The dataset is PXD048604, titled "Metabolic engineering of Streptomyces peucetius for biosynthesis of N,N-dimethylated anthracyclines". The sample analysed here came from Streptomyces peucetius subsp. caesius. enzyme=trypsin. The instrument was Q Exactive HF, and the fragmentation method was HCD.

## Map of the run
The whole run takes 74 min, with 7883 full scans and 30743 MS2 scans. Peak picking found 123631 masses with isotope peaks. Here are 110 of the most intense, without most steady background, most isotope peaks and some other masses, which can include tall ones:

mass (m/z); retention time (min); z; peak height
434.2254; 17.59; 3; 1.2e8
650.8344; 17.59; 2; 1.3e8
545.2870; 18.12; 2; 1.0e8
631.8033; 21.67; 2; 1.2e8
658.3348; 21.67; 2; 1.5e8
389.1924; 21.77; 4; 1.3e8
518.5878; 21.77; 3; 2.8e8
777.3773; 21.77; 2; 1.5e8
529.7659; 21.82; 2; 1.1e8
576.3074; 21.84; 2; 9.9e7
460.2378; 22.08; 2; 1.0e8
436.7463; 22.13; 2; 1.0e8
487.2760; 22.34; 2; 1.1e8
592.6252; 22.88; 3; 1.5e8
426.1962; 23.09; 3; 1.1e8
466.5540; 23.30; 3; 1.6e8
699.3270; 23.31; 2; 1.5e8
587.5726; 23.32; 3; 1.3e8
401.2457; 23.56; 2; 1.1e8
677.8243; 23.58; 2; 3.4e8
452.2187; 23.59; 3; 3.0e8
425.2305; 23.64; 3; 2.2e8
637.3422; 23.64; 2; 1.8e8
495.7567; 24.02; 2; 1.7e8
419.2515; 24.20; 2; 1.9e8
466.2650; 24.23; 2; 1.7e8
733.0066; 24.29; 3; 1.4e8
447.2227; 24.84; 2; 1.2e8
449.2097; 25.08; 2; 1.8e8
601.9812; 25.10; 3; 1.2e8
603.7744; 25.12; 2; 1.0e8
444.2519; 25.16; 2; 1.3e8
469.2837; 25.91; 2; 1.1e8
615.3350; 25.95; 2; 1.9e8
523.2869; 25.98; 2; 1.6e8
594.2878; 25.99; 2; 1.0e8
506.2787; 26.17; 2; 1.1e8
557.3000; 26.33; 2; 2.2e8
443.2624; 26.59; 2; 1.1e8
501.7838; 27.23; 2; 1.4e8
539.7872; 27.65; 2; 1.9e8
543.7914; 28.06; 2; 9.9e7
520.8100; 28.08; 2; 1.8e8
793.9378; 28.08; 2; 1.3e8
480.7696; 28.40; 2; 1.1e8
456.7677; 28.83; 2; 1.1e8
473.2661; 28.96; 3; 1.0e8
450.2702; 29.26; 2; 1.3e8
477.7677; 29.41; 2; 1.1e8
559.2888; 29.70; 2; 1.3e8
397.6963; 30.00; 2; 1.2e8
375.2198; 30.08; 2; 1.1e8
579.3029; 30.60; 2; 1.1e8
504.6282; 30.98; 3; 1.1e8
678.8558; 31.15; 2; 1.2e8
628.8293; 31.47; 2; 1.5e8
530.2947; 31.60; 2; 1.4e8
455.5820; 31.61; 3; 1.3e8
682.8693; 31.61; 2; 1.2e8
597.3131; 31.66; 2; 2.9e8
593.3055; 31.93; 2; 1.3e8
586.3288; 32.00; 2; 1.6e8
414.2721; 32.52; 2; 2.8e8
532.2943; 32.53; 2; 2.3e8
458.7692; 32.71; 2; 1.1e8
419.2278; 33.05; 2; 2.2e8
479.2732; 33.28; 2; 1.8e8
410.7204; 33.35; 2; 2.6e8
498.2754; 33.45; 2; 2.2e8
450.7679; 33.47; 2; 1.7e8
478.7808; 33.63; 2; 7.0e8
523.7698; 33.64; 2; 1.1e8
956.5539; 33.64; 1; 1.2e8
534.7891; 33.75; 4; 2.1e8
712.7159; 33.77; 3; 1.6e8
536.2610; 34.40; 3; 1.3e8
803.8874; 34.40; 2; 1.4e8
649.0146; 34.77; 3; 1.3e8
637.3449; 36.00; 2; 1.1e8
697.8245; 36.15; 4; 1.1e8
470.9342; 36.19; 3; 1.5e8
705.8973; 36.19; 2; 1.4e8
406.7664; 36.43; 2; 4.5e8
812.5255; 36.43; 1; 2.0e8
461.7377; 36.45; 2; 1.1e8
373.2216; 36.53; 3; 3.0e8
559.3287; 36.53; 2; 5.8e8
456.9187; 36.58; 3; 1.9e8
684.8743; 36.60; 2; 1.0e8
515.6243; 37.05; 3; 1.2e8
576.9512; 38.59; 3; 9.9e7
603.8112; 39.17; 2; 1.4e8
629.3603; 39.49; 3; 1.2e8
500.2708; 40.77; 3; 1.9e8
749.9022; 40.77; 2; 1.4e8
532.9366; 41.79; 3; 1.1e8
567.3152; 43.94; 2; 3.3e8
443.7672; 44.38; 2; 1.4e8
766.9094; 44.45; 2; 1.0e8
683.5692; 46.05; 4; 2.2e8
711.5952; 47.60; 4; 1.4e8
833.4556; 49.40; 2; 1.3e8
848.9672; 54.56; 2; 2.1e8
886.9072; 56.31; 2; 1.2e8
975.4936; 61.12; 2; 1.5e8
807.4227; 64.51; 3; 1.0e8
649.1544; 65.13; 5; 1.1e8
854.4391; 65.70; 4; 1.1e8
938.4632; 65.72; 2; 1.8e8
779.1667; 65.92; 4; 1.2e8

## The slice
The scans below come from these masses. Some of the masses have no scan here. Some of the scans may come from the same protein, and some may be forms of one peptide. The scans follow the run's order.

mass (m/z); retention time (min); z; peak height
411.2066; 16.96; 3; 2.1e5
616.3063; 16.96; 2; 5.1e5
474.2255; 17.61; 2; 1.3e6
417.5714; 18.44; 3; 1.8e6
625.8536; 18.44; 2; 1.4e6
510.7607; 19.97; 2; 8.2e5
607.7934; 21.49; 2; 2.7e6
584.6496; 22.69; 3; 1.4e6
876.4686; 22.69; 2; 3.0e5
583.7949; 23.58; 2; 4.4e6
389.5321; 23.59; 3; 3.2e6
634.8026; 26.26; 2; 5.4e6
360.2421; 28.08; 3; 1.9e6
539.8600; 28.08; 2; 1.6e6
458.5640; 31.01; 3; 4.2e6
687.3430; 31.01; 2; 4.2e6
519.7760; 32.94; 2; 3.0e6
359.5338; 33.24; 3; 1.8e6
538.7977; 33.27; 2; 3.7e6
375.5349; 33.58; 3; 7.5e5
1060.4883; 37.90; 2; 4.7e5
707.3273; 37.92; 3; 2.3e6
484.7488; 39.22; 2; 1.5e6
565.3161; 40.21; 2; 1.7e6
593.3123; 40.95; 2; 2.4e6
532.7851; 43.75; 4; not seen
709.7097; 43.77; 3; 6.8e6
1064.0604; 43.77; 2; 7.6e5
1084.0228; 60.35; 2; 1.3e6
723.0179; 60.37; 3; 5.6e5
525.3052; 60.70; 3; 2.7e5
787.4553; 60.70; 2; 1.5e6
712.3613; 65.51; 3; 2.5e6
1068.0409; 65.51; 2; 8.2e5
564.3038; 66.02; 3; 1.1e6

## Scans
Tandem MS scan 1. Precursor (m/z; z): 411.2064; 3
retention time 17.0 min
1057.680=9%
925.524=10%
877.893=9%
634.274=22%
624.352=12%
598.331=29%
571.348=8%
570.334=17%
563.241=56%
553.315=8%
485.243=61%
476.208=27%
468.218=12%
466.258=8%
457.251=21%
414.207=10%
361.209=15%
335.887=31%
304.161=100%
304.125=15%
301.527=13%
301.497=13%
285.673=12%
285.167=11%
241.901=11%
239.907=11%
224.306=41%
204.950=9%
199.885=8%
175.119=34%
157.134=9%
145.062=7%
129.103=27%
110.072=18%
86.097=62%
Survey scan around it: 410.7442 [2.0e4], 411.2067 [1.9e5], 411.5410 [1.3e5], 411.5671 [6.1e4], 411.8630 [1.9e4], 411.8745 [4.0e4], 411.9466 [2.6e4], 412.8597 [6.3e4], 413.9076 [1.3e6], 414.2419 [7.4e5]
Sequence: QREALASGDER
Conf.: high
Interpreted peaks: imm. L/I at 86.097, int. SG at 145.062, y1 at 175.119, b2 at 285.167, y2 at 304.161, b3 at 414.207, a4 at 457.251, b4-NH3 at 468.218, y4 at 476.208, b4 at 485.243, y5 at 563.241, a5 at 570.334, b5 at 598.331, y6 at 634.274

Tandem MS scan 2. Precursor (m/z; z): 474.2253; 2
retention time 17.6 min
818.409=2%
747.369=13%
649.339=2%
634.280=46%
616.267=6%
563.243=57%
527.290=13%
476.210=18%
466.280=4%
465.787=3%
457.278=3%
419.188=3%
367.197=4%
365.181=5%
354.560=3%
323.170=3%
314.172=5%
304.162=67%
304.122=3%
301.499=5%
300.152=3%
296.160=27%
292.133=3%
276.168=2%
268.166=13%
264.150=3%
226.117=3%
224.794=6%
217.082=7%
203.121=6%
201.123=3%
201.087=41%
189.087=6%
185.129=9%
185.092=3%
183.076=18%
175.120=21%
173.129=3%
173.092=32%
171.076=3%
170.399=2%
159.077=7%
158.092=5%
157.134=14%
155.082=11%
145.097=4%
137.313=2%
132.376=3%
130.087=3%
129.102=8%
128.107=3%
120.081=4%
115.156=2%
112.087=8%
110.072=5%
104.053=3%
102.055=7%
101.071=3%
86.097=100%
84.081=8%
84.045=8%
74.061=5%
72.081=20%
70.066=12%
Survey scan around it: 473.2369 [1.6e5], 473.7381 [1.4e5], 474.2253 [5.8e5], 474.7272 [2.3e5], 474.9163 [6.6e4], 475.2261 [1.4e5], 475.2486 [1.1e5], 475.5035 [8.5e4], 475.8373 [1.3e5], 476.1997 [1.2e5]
Relative to scan 1, the neutral mass is about 284.16 Da lighter. Shared peaks include scan 1's y1, y2, y4, y5 and y6. Moved by the same mass: that scan's b4 to 201.087 (b2 here), b5 to 314.172 (b3 here).
Sequence: EALASGDER
Conf.: high
Interpreted peaks: imm. E-H2O at 84.045, imm. L/I at 86.097, a1 at 102.055, imm. R-NH3 at 112.087, int. AL-CO at 157.134, y1-NH3 at 158.092, int. AS at 159.077, a2 at 173.092, y1 at 175.120, b2-H2O at 183.076, int. AL at 185.129, b2 at 201.087, b3-H2O at 296.160, y2 at 304.162, b3 at 314.172, y7-H2O++ at 365.181, b4-H2O at 367.197, y3 at 419.188, y4 at 476.210, y5 at 563.243, y6-H2O at 616.267, y6 at 634.280, y7 at 747.369, y8 at 818.409

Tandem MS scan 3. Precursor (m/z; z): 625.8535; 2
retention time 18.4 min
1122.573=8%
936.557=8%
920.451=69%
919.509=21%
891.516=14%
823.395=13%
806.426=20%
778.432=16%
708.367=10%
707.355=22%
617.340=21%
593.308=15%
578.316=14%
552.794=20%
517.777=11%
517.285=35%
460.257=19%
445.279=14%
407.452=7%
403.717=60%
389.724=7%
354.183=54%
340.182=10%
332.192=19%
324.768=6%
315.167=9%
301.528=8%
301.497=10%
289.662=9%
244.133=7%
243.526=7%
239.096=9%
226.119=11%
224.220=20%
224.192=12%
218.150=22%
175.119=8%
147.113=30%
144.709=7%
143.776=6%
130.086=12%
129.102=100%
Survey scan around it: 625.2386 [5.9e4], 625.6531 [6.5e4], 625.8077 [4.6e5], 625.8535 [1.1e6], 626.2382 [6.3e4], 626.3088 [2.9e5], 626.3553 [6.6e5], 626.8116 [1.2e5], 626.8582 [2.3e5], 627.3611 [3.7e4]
Sequence: RGVQHEVLNAK
Conf.: high
Interpreted peaks: y1-H2O at 129.102, y1-NH3 at 130.086, y1 at 147.113, y2 at 218.150, b5++ at 289.662, y3-NH3 at 315.167, y3 at 332.192, b6++ at 354.183, b7++ at 403.717, y4 at 445.279, b8++ at 460.257, b9++ at 517.285, b10++ at 552.794, b5 at 578.316, parent-NH3++ at 617.340, b6 at 707.355, a7 at 778.432, b7 at 806.426, a8 at 891.516, b8 at 919.509

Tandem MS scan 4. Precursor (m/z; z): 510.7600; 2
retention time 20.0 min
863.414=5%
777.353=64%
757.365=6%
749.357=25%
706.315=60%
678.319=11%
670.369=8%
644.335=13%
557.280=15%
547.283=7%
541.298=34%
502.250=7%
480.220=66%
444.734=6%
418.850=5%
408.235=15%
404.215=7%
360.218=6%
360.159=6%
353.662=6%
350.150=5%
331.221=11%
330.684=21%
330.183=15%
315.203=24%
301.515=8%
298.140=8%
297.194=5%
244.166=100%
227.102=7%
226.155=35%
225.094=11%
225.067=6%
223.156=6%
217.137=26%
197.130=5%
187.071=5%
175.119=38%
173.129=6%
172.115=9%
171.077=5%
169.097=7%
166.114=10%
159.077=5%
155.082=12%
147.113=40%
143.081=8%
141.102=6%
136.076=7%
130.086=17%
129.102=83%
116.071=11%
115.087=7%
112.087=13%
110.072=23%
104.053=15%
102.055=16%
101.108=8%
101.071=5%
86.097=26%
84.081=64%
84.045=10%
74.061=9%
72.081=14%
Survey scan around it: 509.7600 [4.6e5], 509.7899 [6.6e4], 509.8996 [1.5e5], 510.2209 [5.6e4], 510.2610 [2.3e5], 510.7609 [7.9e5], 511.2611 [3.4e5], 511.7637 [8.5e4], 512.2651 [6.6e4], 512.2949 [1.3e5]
Sequence: [Gln->pyro-Glu]-QPRDPEAPK
Conf.: high
Interpreted peaks: a1 at 84.045, imm. K-NH3 at 84.081, imm. Q at 101.071, imm. K at 101.108, imm. E at 102.055, imm. R-NH3 at 112.087, y1-H2O at 129.102, y1-NH3 at 130.086, y1 at 147.113, y2-H2O at 226.155, y2 at 244.166, y3-H2O at 297.194, int. PEA at 298.140, y3 at 315.203, b6++ at 353.662, b4 at 480.220, parent-NH3++ at 502.250, y5 at 541.298, a6 at 678.319, b6 at 706.315, a7 at 749.357, b7 at 777.353

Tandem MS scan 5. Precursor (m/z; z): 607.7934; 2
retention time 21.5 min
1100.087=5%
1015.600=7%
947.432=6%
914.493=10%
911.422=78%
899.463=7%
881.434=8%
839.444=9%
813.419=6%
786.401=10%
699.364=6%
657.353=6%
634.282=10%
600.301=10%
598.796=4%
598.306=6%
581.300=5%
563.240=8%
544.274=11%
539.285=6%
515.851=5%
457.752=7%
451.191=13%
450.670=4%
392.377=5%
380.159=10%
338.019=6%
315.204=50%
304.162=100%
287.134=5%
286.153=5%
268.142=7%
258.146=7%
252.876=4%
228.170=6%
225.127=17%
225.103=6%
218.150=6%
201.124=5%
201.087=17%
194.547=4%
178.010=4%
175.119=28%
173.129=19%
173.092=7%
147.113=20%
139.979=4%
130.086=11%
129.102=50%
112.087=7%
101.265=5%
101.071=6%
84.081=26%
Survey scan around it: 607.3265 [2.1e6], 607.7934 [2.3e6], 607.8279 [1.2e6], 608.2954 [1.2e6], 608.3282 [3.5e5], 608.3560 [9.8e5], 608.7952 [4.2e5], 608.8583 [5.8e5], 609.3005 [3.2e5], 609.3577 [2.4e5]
Relative to scan 1, this peptide measures about 17.03 Da lighter. Shared peaks include scan 1's y1, y2, y5 and y6. Moved by the same mass: that scan's b2 to 268.142, b5 to 581.300.
Sequence: [Gln->pyro-Glu]-QREALASGDER
Conf.: high
Interpreted peaks: imm. Q at 101.071, imm. R-NH3 at 112.087, y1 at 175.119, b2 at 268.142, y2-H2O at 286.153, y2-NH3 at 287.134, y2 at 304.162, b3-NH3 at 380.159, b4-NH3 at 451.191, y5 at 563.240, b5 at 581.300, parent-H2O++ at 598.796, y6 at 634.282, b9 at 911.422, y9 at 947.432
Probably co-isolated: EAVKELGGDPAK, charge 2, m/z 607.33; its peaks: y1 at 147.113, b2 at 201.087, y2 at 218.150, y3 at 315.204, y6 at 544.274, y7 at 657.353, y8 at 786.401, y9 at 914.493

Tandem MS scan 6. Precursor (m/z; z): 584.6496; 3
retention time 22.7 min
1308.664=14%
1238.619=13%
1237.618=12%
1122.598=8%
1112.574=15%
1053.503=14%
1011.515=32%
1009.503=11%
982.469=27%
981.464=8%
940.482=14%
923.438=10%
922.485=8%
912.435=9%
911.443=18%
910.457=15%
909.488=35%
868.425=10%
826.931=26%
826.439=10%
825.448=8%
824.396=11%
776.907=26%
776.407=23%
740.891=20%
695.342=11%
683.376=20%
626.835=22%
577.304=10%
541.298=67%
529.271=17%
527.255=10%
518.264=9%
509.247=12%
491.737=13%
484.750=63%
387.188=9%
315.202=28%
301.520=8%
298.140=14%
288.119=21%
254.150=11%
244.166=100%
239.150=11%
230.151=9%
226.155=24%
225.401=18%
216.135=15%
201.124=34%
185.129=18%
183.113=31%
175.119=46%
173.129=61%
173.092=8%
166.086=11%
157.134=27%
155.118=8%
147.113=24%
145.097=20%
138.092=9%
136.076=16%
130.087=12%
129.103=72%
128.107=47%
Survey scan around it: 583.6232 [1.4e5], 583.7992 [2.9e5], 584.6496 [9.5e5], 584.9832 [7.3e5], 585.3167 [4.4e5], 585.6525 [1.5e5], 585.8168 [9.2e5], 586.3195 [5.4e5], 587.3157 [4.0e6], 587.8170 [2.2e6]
Compared with scan 4, this peptide measures about 731.42 Da heavier. The peaks in common include that scan's y1, y2, y3 and y5.
Sequence: VTADLSKQPRDPEAPK
Conf.: high
Interpreted peaks: y1-H2O at 129.103, y1-NH3 at 130.087, int. TA-CO at 145.097, y1 at 147.113, int. TA at 173.092, a2 at 173.129, b2-H2O at 183.113, b2 at 201.124, int. SK at 216.135, y2-H2O at 226.155, y2 at 244.166, b3-H2O at 254.150, int. TAD at 288.119, int. PEA at 298.140, y3 at 315.202, b4 at 387.188, y5 at 541.298, y11++ at 626.835, y12++ at 683.376, y13++ at 740.891, y14++ at 776.407, y14++ isotope at 776.907, b8-H2O at 825.448, b8-NH3 at 826.439, y15++ at 826.931, y8 at 909.488

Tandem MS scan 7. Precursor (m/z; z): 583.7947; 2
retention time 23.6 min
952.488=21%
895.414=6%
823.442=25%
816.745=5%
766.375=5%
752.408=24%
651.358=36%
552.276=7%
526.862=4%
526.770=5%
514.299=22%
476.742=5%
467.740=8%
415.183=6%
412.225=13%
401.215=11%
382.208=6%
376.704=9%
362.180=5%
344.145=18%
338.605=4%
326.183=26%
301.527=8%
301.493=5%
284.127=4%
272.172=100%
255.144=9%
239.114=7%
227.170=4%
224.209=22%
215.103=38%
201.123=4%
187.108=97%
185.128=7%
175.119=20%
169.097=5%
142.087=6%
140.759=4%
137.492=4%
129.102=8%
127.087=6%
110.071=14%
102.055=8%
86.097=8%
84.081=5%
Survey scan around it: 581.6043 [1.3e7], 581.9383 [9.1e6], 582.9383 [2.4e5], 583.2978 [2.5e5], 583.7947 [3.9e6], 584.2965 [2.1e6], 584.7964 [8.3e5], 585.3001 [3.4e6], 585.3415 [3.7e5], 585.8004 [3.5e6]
Sequence: DVEATHIEPR
Conf.: high
Interpreted peaks: imm. L/I at 86.097, imm. E at 102.055, imm. H at 110.071, y1 at 175.119, a2 at 187.108, b2 at 215.103, int. TH at 239.114, y2-NH3 at 255.144, y2 at 272.172, y5++ at 326.183, b3 at 344.145, y6++ at 376.704, y3 at 401.215, y7++ at 412.225, b4 at 415.183, y8-H2O++ at 467.740, y8++ at 476.742, y4 at 514.299, y5 at 651.358, y6 at 752.408, b7 at 766.375, y7 at 823.442, b8 at 895.414, y8 at 952.488

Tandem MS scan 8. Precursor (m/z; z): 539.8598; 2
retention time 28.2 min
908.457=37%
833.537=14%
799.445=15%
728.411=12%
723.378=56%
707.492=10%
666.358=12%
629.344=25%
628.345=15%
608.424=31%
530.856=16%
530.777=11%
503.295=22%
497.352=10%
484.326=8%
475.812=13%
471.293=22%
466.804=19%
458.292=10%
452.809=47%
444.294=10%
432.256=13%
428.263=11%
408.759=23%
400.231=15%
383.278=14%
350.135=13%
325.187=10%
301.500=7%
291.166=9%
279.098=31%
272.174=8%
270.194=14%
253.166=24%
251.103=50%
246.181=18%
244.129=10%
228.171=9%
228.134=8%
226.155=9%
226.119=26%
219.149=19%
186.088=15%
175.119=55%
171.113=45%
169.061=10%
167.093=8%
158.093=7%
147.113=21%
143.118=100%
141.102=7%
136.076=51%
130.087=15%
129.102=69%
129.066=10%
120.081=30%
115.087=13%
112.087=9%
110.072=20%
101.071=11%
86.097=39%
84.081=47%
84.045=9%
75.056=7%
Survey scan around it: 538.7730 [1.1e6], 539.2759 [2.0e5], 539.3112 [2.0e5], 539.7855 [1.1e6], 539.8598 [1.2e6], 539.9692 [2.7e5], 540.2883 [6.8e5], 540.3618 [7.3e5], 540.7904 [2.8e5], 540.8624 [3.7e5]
Sequence: LRLPKPQVK
Conf.: high
Interpreted peaks: imm. Q-NH3 at 84.045, imm. K-NH3 at 84.081, imm. L/I at 86.097, imm. Q at 101.071, imm. R-NH3 at 112.087, y1-H2O at 129.102, y1-NH3 at 130.087, y1 at 147.113, y2-H2O at 228.171, y2 at 246.181, b2-NH3 at 253.166, b2 at 270.194, int. PQV at 325.187, b3 at 383.278, b7-NH3++ at 408.759, b8-NH3++ at 458.292, b8++ at 466.804, y4 at 471.293, parent-H2O++ at 530.856, b5 at 608.424, b7 at 833.537
Probably co-isolated: AVGQGYASGLR, charge 2, m/z 539.79; its peaks: b2 at 171.113, y1 at 175.119, b3 at 228.134, y4 at 432.256, y5 at 503.295, y6 at 666.358, y7 at 723.378, y9 at 908.457

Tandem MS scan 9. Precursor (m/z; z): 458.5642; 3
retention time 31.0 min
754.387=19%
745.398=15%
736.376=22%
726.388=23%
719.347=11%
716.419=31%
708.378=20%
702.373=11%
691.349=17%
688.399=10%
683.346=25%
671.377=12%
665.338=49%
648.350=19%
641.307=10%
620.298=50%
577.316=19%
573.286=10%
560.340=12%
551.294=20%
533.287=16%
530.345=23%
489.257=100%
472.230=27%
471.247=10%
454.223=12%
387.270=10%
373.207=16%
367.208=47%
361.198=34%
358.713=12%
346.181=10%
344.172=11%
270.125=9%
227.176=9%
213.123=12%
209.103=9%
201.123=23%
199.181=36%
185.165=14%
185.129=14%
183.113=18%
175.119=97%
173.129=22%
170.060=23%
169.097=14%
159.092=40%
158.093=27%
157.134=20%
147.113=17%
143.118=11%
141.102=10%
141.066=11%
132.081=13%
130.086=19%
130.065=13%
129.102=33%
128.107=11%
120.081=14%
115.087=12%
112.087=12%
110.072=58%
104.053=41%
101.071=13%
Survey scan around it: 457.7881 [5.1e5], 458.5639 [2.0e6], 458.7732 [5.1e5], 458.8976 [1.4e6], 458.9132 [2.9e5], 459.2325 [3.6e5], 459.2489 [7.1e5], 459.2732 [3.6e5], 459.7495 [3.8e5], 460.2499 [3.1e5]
Sequence: EVRPSNAMQWR
Conf.: high
Interpreted peaks: imm. Q at 101.071, imm. M at 104.053, imm. R-NH3 at 112.087, y1-NH3 at 158.093, imm. W at 159.092, y1 at 175.119, a2 at 201.123, y2-NH3 at 344.172, y2 at 361.198, b3-H2O at 367.208, y3-H2O at 471.247, y3-NH3 at 472.230, y3 at 489.257, b5-H2O at 551.294, y9++ at 573.286, y4 at 620.298, b6-H2O at 665.338, b6 at 683.346, a7 at 726.388, b7-H2O at 736.376, b7 at 754.387

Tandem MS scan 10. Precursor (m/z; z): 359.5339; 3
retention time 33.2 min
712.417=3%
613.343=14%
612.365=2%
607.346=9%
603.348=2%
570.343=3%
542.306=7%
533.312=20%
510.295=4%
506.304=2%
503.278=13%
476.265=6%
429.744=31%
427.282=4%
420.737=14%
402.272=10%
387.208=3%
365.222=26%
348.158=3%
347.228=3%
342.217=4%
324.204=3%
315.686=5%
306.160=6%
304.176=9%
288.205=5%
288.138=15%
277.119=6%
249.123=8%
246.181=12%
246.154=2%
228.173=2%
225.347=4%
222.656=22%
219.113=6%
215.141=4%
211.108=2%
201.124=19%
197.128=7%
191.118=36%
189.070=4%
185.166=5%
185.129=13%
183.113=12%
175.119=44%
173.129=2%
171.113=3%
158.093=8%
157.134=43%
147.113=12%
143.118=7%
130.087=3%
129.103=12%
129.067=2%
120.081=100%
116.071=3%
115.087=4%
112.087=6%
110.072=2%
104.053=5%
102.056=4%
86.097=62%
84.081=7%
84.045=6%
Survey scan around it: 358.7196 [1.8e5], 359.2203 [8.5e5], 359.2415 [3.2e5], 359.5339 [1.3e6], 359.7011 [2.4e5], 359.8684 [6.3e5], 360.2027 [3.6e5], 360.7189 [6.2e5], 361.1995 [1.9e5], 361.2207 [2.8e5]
Sequence: AFEVADRLR
Conf.: high
Interpreted peaks: imm. E-H2O at 84.045, imm. L/I at 86.097, imm. E at 102.056, imm. R-NH3 at 112.087, imm. F at 120.081, int. VA-CO at 143.118, y1-NH3 at 158.093, int. VA at 171.113, y1 at 175.119, a2 at 191.118, b2 at 219.113, y3++ at 222.656, int. FE-CO at 249.123, int. FE at 277.119, y2 at 288.205, y5++ at 315.686, b3 at 348.158, y6++ at 365.222, y7-H2O++ at 420.737, y3-NH3 at 427.282, y7++ at 429.744, y8++ at 503.278, y4-NH3 at 542.306, y5-H2O at 612.365, y5-NH3 at 613.343, y6-NH3 at 712.417

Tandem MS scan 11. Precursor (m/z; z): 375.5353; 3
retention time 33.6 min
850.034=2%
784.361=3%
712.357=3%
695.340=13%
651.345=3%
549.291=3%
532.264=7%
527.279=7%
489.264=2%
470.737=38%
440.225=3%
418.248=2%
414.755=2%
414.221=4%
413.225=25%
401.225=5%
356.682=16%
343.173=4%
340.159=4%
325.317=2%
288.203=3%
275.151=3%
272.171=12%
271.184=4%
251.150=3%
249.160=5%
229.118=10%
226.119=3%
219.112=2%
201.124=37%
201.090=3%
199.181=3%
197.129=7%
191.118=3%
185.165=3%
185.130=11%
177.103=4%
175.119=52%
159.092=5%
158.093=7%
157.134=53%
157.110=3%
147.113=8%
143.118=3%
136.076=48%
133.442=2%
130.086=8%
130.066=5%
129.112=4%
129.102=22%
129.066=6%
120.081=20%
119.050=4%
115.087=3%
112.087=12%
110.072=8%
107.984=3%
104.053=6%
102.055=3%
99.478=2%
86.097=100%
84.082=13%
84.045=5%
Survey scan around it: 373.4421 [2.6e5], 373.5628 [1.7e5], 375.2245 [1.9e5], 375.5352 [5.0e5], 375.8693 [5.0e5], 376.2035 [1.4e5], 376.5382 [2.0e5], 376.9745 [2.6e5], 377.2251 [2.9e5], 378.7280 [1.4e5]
Sequence: ALDLYMSRR
Conf.: low
Could also be: ALDIYMSRR [low]
Interpreted peaks (top candidate): imm. L/I at 86.097, imm. M at 104.053, imm. R-NH3 at 112.087, imm. R at 129.112, imm. Y at 136.076, y1-H2O at 157.110, a2 at 157.134, y1-NH3 at 158.093, y1 at 175.119, b2 at 185.130, int. LD-CO at 201.124, int. LD at 229.118, y4++ at 275.151, y5++ at 356.682, y3-NH3 at 401.225, y6++ at 413.225, y3 at 418.248, y7++ at 470.737, y8++ at 527.279, y4-NH3 at 532.264, y4 at 549.291, y5-NH3 at 695.340, y5 at 712.357

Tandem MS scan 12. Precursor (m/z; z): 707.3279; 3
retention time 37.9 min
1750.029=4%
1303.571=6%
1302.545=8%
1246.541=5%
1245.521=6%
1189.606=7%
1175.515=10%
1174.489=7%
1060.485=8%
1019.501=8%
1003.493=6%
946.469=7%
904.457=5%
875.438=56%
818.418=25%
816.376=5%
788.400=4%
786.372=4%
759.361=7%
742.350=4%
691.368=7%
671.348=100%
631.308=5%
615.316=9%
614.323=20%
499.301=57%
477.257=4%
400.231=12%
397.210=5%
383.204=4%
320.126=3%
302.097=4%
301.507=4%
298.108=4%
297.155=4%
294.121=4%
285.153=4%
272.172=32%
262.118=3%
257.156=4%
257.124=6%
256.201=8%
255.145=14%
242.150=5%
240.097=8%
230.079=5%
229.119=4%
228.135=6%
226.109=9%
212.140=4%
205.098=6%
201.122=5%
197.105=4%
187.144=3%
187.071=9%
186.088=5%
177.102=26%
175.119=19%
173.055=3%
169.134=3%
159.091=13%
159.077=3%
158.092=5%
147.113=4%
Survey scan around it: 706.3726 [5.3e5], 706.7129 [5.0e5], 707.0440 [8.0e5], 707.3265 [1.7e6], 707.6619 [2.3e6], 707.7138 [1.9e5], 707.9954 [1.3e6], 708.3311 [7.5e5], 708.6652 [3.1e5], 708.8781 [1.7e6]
Sequence: KMGWQQGEDGGAGFGDVQPR
Conf.: high
Interpreted peaks: y1-NH3 at 158.092, int. GE-CO at 159.077, imm. W at 159.091, int. DG at 173.055, y1 at 175.119, int. GF-CO at 177.102, int. QG at 186.088, int. GE at 187.071, int. GF at 205.098, int. VQ at 228.135, int. DGG at 230.079, y2-NH3 at 255.145, int. QQ at 257.124, int. GFG at 262.118, y2 at 272.172, int. GED at 302.097, int. FGD at 320.126, y3-NH3 at 383.204, y3 at 400.231, y4 at 499.301, y5 at 614.323, b5 at 631.308, y6 at 671.348, b6 at 759.361, b7 at 816.376, y7 at 818.418, y8 at 875.438, y9 at 946.469, y10 at 1003.493, parent++ at 1060.485, b11 at 1174.489, b12 at 1245.521, b13 at 1302.545

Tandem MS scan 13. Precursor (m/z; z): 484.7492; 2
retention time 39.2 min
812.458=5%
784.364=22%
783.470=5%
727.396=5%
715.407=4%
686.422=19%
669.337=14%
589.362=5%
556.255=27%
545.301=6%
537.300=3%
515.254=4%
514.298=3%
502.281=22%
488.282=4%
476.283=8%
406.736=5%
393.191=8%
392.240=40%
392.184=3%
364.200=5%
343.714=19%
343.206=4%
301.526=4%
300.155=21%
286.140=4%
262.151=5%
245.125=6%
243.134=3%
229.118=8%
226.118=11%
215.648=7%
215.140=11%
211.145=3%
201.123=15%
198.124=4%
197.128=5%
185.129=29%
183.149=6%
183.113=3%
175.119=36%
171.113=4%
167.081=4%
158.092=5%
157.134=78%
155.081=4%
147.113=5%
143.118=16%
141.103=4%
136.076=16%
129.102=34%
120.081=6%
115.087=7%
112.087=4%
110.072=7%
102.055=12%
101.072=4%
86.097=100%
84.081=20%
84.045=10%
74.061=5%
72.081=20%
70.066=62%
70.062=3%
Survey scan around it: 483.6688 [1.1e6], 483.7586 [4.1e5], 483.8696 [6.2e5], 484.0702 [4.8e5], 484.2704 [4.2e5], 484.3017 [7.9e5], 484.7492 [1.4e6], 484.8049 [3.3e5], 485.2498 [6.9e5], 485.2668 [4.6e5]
Sequence: ALDLYMSR
Conf.: low
Could also be: ALDIYMSR [low]
Interpreted peaks (top candidate): imm. L/I at 86.097, imm. R-NH3 at 112.087, imm. Y at 136.076, a2 at 157.134, y1-NH3 at 158.092, y1 at 175.119, b2 at 185.129, int. LD-CO at 201.123, int. LD at 229.118, y2-NH3 at 245.125, y2 at 262.151, b3 at 300.155, int. DLY at 392.184, y3 at 393.191, y4 at 556.255, y5 at 669.337, y6 at 784.364

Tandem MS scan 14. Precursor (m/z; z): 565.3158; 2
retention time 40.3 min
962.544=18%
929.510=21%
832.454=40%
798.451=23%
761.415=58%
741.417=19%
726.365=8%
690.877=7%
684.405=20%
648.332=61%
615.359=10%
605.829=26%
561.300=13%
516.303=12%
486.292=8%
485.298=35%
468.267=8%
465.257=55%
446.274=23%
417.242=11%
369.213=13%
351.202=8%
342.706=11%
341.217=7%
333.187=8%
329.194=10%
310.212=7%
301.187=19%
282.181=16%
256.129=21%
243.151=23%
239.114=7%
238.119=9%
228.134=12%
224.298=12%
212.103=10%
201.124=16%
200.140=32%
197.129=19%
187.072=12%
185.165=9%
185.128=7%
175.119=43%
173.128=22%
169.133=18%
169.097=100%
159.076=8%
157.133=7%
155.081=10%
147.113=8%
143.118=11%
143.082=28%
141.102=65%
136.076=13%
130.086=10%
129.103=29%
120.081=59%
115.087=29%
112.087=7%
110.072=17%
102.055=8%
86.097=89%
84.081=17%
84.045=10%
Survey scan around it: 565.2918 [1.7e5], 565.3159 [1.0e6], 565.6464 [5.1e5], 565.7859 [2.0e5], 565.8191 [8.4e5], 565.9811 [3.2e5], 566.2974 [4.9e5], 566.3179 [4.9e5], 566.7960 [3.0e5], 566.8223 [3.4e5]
Sequence: LSPALSDLASR
Conf.: high
Interpreted peaks: imm. L/I at 86.097, imm. R-NH3 at 112.087, a2 at 173.128, y1 at 175.119, b2 at 201.124, int. SPA-H2O at 238.119, int. SPA at 256.129, int. PAL at 282.181, y3 at 333.187, a4 at 341.217, b4-H2O at 351.202, b4 at 369.213, y4 at 446.274, y9++ at 465.257, y5 at 561.300, y6 at 648.332, y7 at 761.415, y8 at 832.454, y9 at 929.510

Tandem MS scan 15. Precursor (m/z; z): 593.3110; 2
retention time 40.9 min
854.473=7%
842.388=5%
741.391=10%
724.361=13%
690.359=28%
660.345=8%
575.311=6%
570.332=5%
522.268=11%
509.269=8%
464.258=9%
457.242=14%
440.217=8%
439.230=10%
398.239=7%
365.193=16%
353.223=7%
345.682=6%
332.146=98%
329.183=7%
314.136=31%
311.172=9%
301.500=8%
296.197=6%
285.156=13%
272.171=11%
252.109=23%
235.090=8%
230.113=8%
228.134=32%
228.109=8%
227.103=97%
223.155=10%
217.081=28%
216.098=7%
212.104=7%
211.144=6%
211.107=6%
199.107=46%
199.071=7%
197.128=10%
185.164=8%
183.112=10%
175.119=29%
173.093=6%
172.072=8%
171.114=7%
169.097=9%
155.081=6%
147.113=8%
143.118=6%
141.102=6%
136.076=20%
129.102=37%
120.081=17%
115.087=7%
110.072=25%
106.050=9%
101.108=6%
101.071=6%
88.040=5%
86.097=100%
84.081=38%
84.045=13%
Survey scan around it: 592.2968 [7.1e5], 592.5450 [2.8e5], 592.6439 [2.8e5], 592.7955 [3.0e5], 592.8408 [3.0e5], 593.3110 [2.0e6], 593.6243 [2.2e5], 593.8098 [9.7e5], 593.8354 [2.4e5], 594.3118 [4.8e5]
Sequence: INTQLGNLPES
Conf.: high
Interpreted peaks: imm. E-H2O at 84.045, imm. L/I at 86.097, y1-H2O at 88.040, imm. Q at 101.071, y1 at 106.050, b2-NH3 at 211.107, y2-H2O at 217.081, b2 at 228.134, y2 at 235.090, int. LGN at 285.156, b3-H2O at 311.172, y3-H2O at 314.136, b3 at 329.183, y3 at 332.146, int. LGNL at 398.239, b4-H2O at 439.230, b4-NH3 at 440.217, b4 at 457.242, b5 at 570.332, b7-NH3 at 724.361, b7 at 741.391, b8 at 854.473

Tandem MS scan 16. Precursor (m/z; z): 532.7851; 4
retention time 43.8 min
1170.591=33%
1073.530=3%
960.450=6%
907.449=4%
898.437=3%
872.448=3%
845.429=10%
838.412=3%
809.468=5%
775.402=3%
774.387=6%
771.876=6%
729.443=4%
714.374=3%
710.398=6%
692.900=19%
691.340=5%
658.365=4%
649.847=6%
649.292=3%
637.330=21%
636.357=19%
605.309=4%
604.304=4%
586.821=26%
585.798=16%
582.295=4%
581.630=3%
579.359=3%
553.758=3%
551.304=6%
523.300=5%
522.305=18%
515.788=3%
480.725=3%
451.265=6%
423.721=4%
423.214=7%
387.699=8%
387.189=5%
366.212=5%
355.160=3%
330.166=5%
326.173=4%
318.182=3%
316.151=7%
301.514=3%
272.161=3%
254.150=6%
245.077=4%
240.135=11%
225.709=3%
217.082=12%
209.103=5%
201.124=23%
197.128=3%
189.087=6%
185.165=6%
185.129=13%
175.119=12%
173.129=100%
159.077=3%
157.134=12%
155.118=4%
Sequence: TVIASLDEKPLDAHDAYLR at M+1
Conf.: high
Interpreted peaks: int. IA-CO at 157.134, int. AS at 159.077, a2 at 173.129, y1 at 175.119, int. IA at 185.129, b2 at 201.124, int. AH at 209.103, int. DE-CO at 217.082, int. DE at 245.077, int. IAS-H2O at 254.150, int. IAS at 272.161, int. SLD at 316.151, int. PLD at 326.173, int. ASLD at 387.189, y6++ at 387.699, y7++ at 423.214, y3 at 451.265, y8++ at 480.725, y4 at 522.305, y15+++ at 581.630, y10++ at 585.798, y16+++ at 605.309, y5 at 637.330, int. PLDAHD at 649.292, y11++ at 649.847, y12++ at 714.374, y13++ at 771.876, y6 at 774.387, y7 at 845.429, y16-H2O++ at 898.437, y16++ at 907.449, y8 at 960.450, y9 at 1073.530, y10 at 1170.591

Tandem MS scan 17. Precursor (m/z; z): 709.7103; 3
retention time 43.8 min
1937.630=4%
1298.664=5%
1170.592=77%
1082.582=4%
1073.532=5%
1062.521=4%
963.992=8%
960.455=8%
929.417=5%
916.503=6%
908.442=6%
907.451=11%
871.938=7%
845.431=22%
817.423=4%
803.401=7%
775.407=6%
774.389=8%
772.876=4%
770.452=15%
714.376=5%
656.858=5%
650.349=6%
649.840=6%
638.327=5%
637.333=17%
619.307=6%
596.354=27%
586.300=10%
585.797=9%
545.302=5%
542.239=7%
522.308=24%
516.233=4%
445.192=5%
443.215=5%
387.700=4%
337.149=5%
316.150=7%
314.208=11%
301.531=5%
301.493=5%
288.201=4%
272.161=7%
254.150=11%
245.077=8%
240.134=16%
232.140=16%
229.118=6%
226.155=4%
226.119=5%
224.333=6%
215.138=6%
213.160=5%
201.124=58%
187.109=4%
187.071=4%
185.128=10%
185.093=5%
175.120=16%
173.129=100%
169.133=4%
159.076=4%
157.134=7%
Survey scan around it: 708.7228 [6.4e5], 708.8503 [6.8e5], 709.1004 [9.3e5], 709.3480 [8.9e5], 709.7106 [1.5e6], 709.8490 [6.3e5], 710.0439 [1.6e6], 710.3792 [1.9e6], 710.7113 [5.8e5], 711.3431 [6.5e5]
Sequence: TVIASLDEKPLDAHDAYLR
Conf.: high
Interpreted peaks: int. IA-CO at 157.134, int. AS at 159.076, a2 at 173.129, y1 at 175.120, int. IA at 185.128, int. DA at 187.071, b2 at 201.124, int. VI at 213.160, int. KP at 226.155, int. LD at 229.118, int. DE at 245.077, int. IAS-H2O at 254.150, int. IAS at 272.161, y2 at 288.201, b3 at 314.208, int. SLD at 316.150, y6++ at 387.700, int. SLDE at 445.192, y4 at 522.308, y10++ at 585.797, y10++ isotope at 586.300, y5 at 637.333, y11++ at 649.840, y12++ at 714.376, y6 at 774.389, b15++ at 803.401, y7 at 845.431, y15++ at 871.938, y16++ at 907.451, y8 at 960.455, y17++ at 963.992, y9 at 1073.532, y10 at 1170.592, y11 at 1298.664

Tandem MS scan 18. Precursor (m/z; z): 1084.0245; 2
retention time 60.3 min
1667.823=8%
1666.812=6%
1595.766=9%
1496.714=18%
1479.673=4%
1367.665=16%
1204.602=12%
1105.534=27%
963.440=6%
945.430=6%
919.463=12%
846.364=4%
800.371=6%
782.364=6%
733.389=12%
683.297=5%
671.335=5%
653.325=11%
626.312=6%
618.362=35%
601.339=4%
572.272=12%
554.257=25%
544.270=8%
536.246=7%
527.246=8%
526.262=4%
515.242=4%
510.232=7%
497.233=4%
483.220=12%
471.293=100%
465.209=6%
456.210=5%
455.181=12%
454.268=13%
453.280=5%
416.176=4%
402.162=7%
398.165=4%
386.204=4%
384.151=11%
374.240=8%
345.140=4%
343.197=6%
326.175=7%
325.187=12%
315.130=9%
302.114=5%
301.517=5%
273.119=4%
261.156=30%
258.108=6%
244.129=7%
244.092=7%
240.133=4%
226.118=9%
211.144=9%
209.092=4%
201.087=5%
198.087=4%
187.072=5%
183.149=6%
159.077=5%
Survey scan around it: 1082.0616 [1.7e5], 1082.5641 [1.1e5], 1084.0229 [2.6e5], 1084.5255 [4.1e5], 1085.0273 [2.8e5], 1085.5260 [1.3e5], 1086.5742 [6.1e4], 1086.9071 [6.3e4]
Sequence: VGTGGEAVEYVGEWDFPLNK
Conf.: high
Interpreted peaks: int. GT at 159.077, int. PL-CO at 183.149, int. GE at 187.072, int. EA at 201.087, int. PL at 211.144, b3-H2O at 240.133, int. GGE at 244.092, y2-NH3 at 244.129, int. GEA at 258.108, y2 at 261.156, int. GTGG at 273.119, int. WD at 302.114, int. GGEA at 315.130, int. PLN at 325.187, int. TGGE at 345.140, y3 at 374.240, y4-H2O at 453.280, y4-NH3 at 454.268, y4 at 471.293, b6-H2O at 483.220, a7 at 544.270, b7-H2O at 554.257, b7 at 572.272, y5-NH3 at 601.339, y5 at 618.362, b8-H2O at 653.325, b8 at 671.335, y6 at 733.389, b9-H2O at 782.364, b9 at 800.371, y7 at 919.463, b10-H2O at 945.430, b10 at 963.440, y9 at 1105.534, y10 at 1204.602, y11 at 1367.665, y12-NH3 at 1479.673, y12 at 1496.714, y13 at 1595.766, y14 at 1666.812, y14 isotope at 1667.823

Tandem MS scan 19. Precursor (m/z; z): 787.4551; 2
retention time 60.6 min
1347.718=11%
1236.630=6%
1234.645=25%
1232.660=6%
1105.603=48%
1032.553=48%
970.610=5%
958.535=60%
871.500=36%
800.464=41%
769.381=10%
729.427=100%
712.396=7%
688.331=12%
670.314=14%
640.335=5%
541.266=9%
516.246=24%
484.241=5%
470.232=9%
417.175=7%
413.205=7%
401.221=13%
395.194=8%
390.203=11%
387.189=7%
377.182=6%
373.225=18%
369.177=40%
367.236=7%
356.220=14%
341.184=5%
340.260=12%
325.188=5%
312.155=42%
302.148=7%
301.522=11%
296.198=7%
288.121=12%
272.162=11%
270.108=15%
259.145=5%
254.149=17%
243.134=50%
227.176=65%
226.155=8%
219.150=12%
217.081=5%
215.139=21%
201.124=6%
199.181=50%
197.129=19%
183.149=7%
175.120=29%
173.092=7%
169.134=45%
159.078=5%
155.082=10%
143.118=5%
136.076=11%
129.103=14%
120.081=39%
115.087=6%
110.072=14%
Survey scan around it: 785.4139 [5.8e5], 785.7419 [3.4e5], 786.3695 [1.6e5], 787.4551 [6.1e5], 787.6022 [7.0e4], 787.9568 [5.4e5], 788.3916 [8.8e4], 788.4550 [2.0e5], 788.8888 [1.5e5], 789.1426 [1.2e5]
Sequence: LLLEFSAAPGTVLSR
Conf.: high
Interpreted peaks: imm. F at 120.081, int. PG at 155.082, int. SA at 159.078, y1 at 175.120, a2 at 199.181, int. TV at 201.124, int. LE-CO at 215.139, b2 at 227.176, int. LE at 243.134, b3 at 340.260, int. LLE at 356.220, int. FSAA at 377.182, int. LEF at 390.203, y7-NH3 at 712.396, y7 at 729.427, y8 at 800.464, y9 at 871.500, y10 at 958.535, y11 at 1105.603, y12 at 1234.645, y13 at 1347.718

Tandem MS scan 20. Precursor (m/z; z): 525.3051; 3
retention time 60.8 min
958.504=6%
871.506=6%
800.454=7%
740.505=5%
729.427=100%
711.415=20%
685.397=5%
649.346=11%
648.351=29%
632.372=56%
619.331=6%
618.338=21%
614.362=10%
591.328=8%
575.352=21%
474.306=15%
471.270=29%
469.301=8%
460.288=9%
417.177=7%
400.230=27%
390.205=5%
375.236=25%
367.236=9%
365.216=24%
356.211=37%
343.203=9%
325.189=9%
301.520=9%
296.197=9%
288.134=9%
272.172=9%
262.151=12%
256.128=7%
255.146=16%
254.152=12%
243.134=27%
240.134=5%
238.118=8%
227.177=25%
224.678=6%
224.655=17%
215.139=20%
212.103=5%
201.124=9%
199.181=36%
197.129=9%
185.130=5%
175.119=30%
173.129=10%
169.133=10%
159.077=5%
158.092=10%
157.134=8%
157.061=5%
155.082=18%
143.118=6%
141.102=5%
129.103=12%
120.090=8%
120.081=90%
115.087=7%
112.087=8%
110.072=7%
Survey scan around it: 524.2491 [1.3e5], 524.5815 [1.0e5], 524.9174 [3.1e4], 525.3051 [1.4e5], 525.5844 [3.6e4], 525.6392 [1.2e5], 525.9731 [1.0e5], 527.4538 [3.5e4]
Same neutral mass as scan 19, in a different charge state and at about the same time. Recurring here: that scan's b2, y1, y7, y8 and y9.
Sequence: LLLEFSAAPGTVLSR
Conf.: high
Interpreted peaks: imm. R-NH3 at 112.087, imm. F at 120.081, int. PG at 155.082, y1-NH3 at 158.092, int. SA at 159.077, int. TV-CO at 173.129, y1 at 175.119, a2 at 199.181, int. TV at 201.124, int. LE-CO at 215.139, b2 at 227.177, int. PGT-H2O at 238.118, int. AAP at 240.134, int. LE at 243.134, int. PGT at 256.128, y2 at 262.151, y7-H2O++ at 356.211, y7++ at 365.216, y3 at 375.236, int. LEF at 390.205, b4 at 469.301, y4 at 474.306, y5 at 575.352, y6-H2O at 614.362, y6 at 632.372, b6-H2O at 685.397, y7-H2O at 711.415, y7 at 729.427, y8 at 800.454, y9 at 871.506

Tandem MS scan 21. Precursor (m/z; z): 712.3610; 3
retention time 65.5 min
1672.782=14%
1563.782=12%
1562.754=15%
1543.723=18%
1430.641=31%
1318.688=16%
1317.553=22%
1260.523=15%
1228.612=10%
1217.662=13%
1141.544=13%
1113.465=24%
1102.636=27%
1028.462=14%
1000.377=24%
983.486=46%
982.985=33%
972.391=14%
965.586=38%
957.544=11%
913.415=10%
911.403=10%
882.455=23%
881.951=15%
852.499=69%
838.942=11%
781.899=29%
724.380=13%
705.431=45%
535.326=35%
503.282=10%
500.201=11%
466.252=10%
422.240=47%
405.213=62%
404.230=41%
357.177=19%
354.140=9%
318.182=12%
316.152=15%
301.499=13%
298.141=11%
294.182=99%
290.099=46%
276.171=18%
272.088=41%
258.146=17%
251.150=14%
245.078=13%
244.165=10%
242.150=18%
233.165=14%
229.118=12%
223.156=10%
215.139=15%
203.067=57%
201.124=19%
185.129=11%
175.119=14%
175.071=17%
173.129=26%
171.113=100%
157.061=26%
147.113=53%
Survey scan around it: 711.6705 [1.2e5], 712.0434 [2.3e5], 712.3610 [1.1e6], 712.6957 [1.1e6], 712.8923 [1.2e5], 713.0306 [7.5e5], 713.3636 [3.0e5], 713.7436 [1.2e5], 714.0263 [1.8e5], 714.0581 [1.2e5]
Sequence: GISDSLDETDHLFGLIQFK
Conf.: high
Interpreted peaks: y1 at 147.113, b2 at 171.113, int. IS-CO at 173.129, int. SD-CO at 175.071, int. IS at 201.124, int. SD at 203.067, int. HL-CO at 223.156, int. LD at 229.118, int. IQ at 242.150, int. DE at 245.078, int. HL at 251.150, b3 at 258.146, int. SDS-H2O at 272.088, y2-H2O at 276.171, int. SDS at 290.099, y2 at 294.182, int. ISD-H2O at 298.141, int. ISD at 316.152, int. LFG at 318.182, int. TDH at 354.140, y3-H2O at 404.230, y3-NH3 at 405.213, y3 at 422.240, y4 at 535.326, y6 at 705.431, y12++ at 724.380, y13++ at 781.899, y7 at 852.499, y15++ at 881.951, y15++ isotope at 882.455, y8 at 965.586, y17++ at 982.985, y17++ isotope at 983.486, y9 at 1102.636, y10 at 1217.662, b13 at 1430.641

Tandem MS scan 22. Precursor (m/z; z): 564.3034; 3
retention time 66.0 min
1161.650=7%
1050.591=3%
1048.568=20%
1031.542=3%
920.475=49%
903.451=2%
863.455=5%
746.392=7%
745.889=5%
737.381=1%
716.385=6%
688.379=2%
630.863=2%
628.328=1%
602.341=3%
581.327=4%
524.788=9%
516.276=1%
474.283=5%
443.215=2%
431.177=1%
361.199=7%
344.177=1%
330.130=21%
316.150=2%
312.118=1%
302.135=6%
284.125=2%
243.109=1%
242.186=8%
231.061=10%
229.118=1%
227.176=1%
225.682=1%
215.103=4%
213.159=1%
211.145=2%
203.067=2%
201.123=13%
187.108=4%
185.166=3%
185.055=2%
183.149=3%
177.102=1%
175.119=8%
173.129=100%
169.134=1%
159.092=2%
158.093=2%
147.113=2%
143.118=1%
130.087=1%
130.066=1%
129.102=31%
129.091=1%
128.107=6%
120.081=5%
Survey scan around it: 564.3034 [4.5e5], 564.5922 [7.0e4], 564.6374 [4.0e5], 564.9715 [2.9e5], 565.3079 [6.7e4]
Sequence: SLDDVLKGFNQLWR
Conf.: high
Interpreted peaks: imm. F at 120.081, y1-NH3 at 158.093, imm. W at 159.092, a2 at 173.129, y1 at 175.119, int. VL-CO at 185.166, int. DV-CO at 187.108, b2 at 201.123, int. DD-CO at 203.067, int. VL at 213.159, int. DV at 215.103, int. LD at 229.118, int. DD at 231.061, int. LK at 242.186, int. NQ at 243.109, b3 at 316.150, int. DDV at 330.130, y2 at 361.199, b4 at 431.177, int. LDDV at 443.215, y3 at 474.283, y8-NH3++ at 516.276, y8++ at 524.788, y9++ at 581.327, y4 at 602.341, y10++ at 630.863, y11++ at 688.379, y5 at 716.385, y12-NH3++ at 737.381, y12++ at 745.889, y12++ isotope at 746.392, y6 at 863.455, y7-NH3 at 903.451, y7 at 920.475, y8-NH3 at 1031.542, y8 at 1048.568, y9 at 1161.650

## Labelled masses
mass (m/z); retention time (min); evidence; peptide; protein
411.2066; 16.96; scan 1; QREALASGDER; DUF3043 domain-containing protein (A0ABY6I6W0)
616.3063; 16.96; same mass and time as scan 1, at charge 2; QREALASGDER; DUF3043 domain-containing protein (A0ABY6I6W0)
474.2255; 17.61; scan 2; EALASGDER; DUF3043 domain-containing protein (A0ABY6I6W0)
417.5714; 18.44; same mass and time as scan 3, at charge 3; RGVQHEVLNAK; -
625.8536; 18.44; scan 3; RGVQHEVLNAK; -
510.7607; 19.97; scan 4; [Gln->pyro-Glu]-QPRDPEAPK; DUF3043 domain-containing protein (A0ABY6I6W0)
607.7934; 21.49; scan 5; [Gln->pyro-Glu]-QREALASGDER; DUF3043 domain-containing protein (A0ABY6I6W0)
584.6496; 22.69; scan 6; VTADLSKQPRDPEAPK; DUF3043 domain-containing protein (A0ABY6I6W0)
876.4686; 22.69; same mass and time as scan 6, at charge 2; VTADLSKQPRDPEAPK; DUF3043 domain-containing protein (A0ABY6I6W0)
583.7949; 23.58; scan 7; DVEATHIEPR; Aminoacyltransferase (A0ABY6I980)
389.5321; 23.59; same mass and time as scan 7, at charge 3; DVEATHIEPR; Aminoacyltransferase (A0ABY6I980)
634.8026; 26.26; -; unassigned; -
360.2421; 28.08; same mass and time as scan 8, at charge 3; LRLPKPQVK; DUF3043 domain-containing protein (A0ABY6I6W0)
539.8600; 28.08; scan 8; LRLPKPQVK; DUF3043 domain-containing protein (A0ABY6I6W0)
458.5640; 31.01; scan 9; EVRPSNAMQWR; Aminoacyltransferase (A0ABY6I980)
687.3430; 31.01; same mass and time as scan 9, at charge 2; EVRPSNAMQWR; Aminoacyltransferase (A0ABY6I980)
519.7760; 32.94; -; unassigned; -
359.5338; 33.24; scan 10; AFEVADRLR; Aminoacyltransferase (A0ABY6I980)
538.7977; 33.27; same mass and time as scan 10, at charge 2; AFEVADRLR; Aminoacyltransferase (A0ABY6I980)
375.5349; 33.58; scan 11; ALDLYMSRR (I or L uncertain); Aminoacyltransferase (A0ABY6I980)
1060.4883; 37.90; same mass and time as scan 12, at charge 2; KMGWQQGEDGGAGFGDVQPR; Aminoacyltransferase (A0ABY6I980)
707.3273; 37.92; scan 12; KMGWQQGEDGGAGFGDVQPR; Aminoacyltransferase (A0ABY6I980)
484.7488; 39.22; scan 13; ALDLYMSR (I or L uncertain); Aminoacyltransferase (A0ABY6I980)
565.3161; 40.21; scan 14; LSPALSDLASR; ParB/RepB/Spo0J family partition protein (A0ABY6I8H0)
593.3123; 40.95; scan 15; INTQLGNLPES; -
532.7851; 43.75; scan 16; TVIASLDEKPLDAHDAYLR at M+1; -
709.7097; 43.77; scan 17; TVIASLDEKPLDAHDAYLR; -
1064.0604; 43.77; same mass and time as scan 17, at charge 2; TVIASLDEKPLDAHDAYLR; -
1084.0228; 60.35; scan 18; VGTGGEAVEYVGEWDFPLNK; Aminoacyltransferase (A0ABY6I980)
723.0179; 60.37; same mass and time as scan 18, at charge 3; VGTGGEAVEYVGEWDFPLNK; Aminoacyltransferase (A0ABY6I980)
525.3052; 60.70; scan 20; LLLEFSAAPGTVLSR; -
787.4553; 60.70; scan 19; LLLEFSAAPGTVLSR; -
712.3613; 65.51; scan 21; GISDSLDETDHLFGLIQFK; Aminoacyltransferase (A0ABY6I980)
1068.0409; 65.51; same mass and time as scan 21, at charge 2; GISDSLDETDHLFGLIQFK; Aminoacyltransferase (A0ABY6I980)
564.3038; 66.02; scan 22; SLDDVLKGFNQLWR; Aminoacyltransferase (A0ABY6I980)

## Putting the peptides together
- Scans 1, 2, 4, 5, 6 and 8: 5 peptides of DUF3043 domain-containing protein (OGH68_09525, A0ABY6I6W0). These scans cover residues 16-31, 74-84 and 186-194 of its 199 residues.
- Scans 7, 9, 10, 11, 12, 13, 18, 21 and 22: 9 peptides of Aminoacyltransferase (OGH68_18515, A0ABY6I980). These scans cover residues 135-173, 184-197, 294-304, 321-359 and 364-372 of its 372 residues.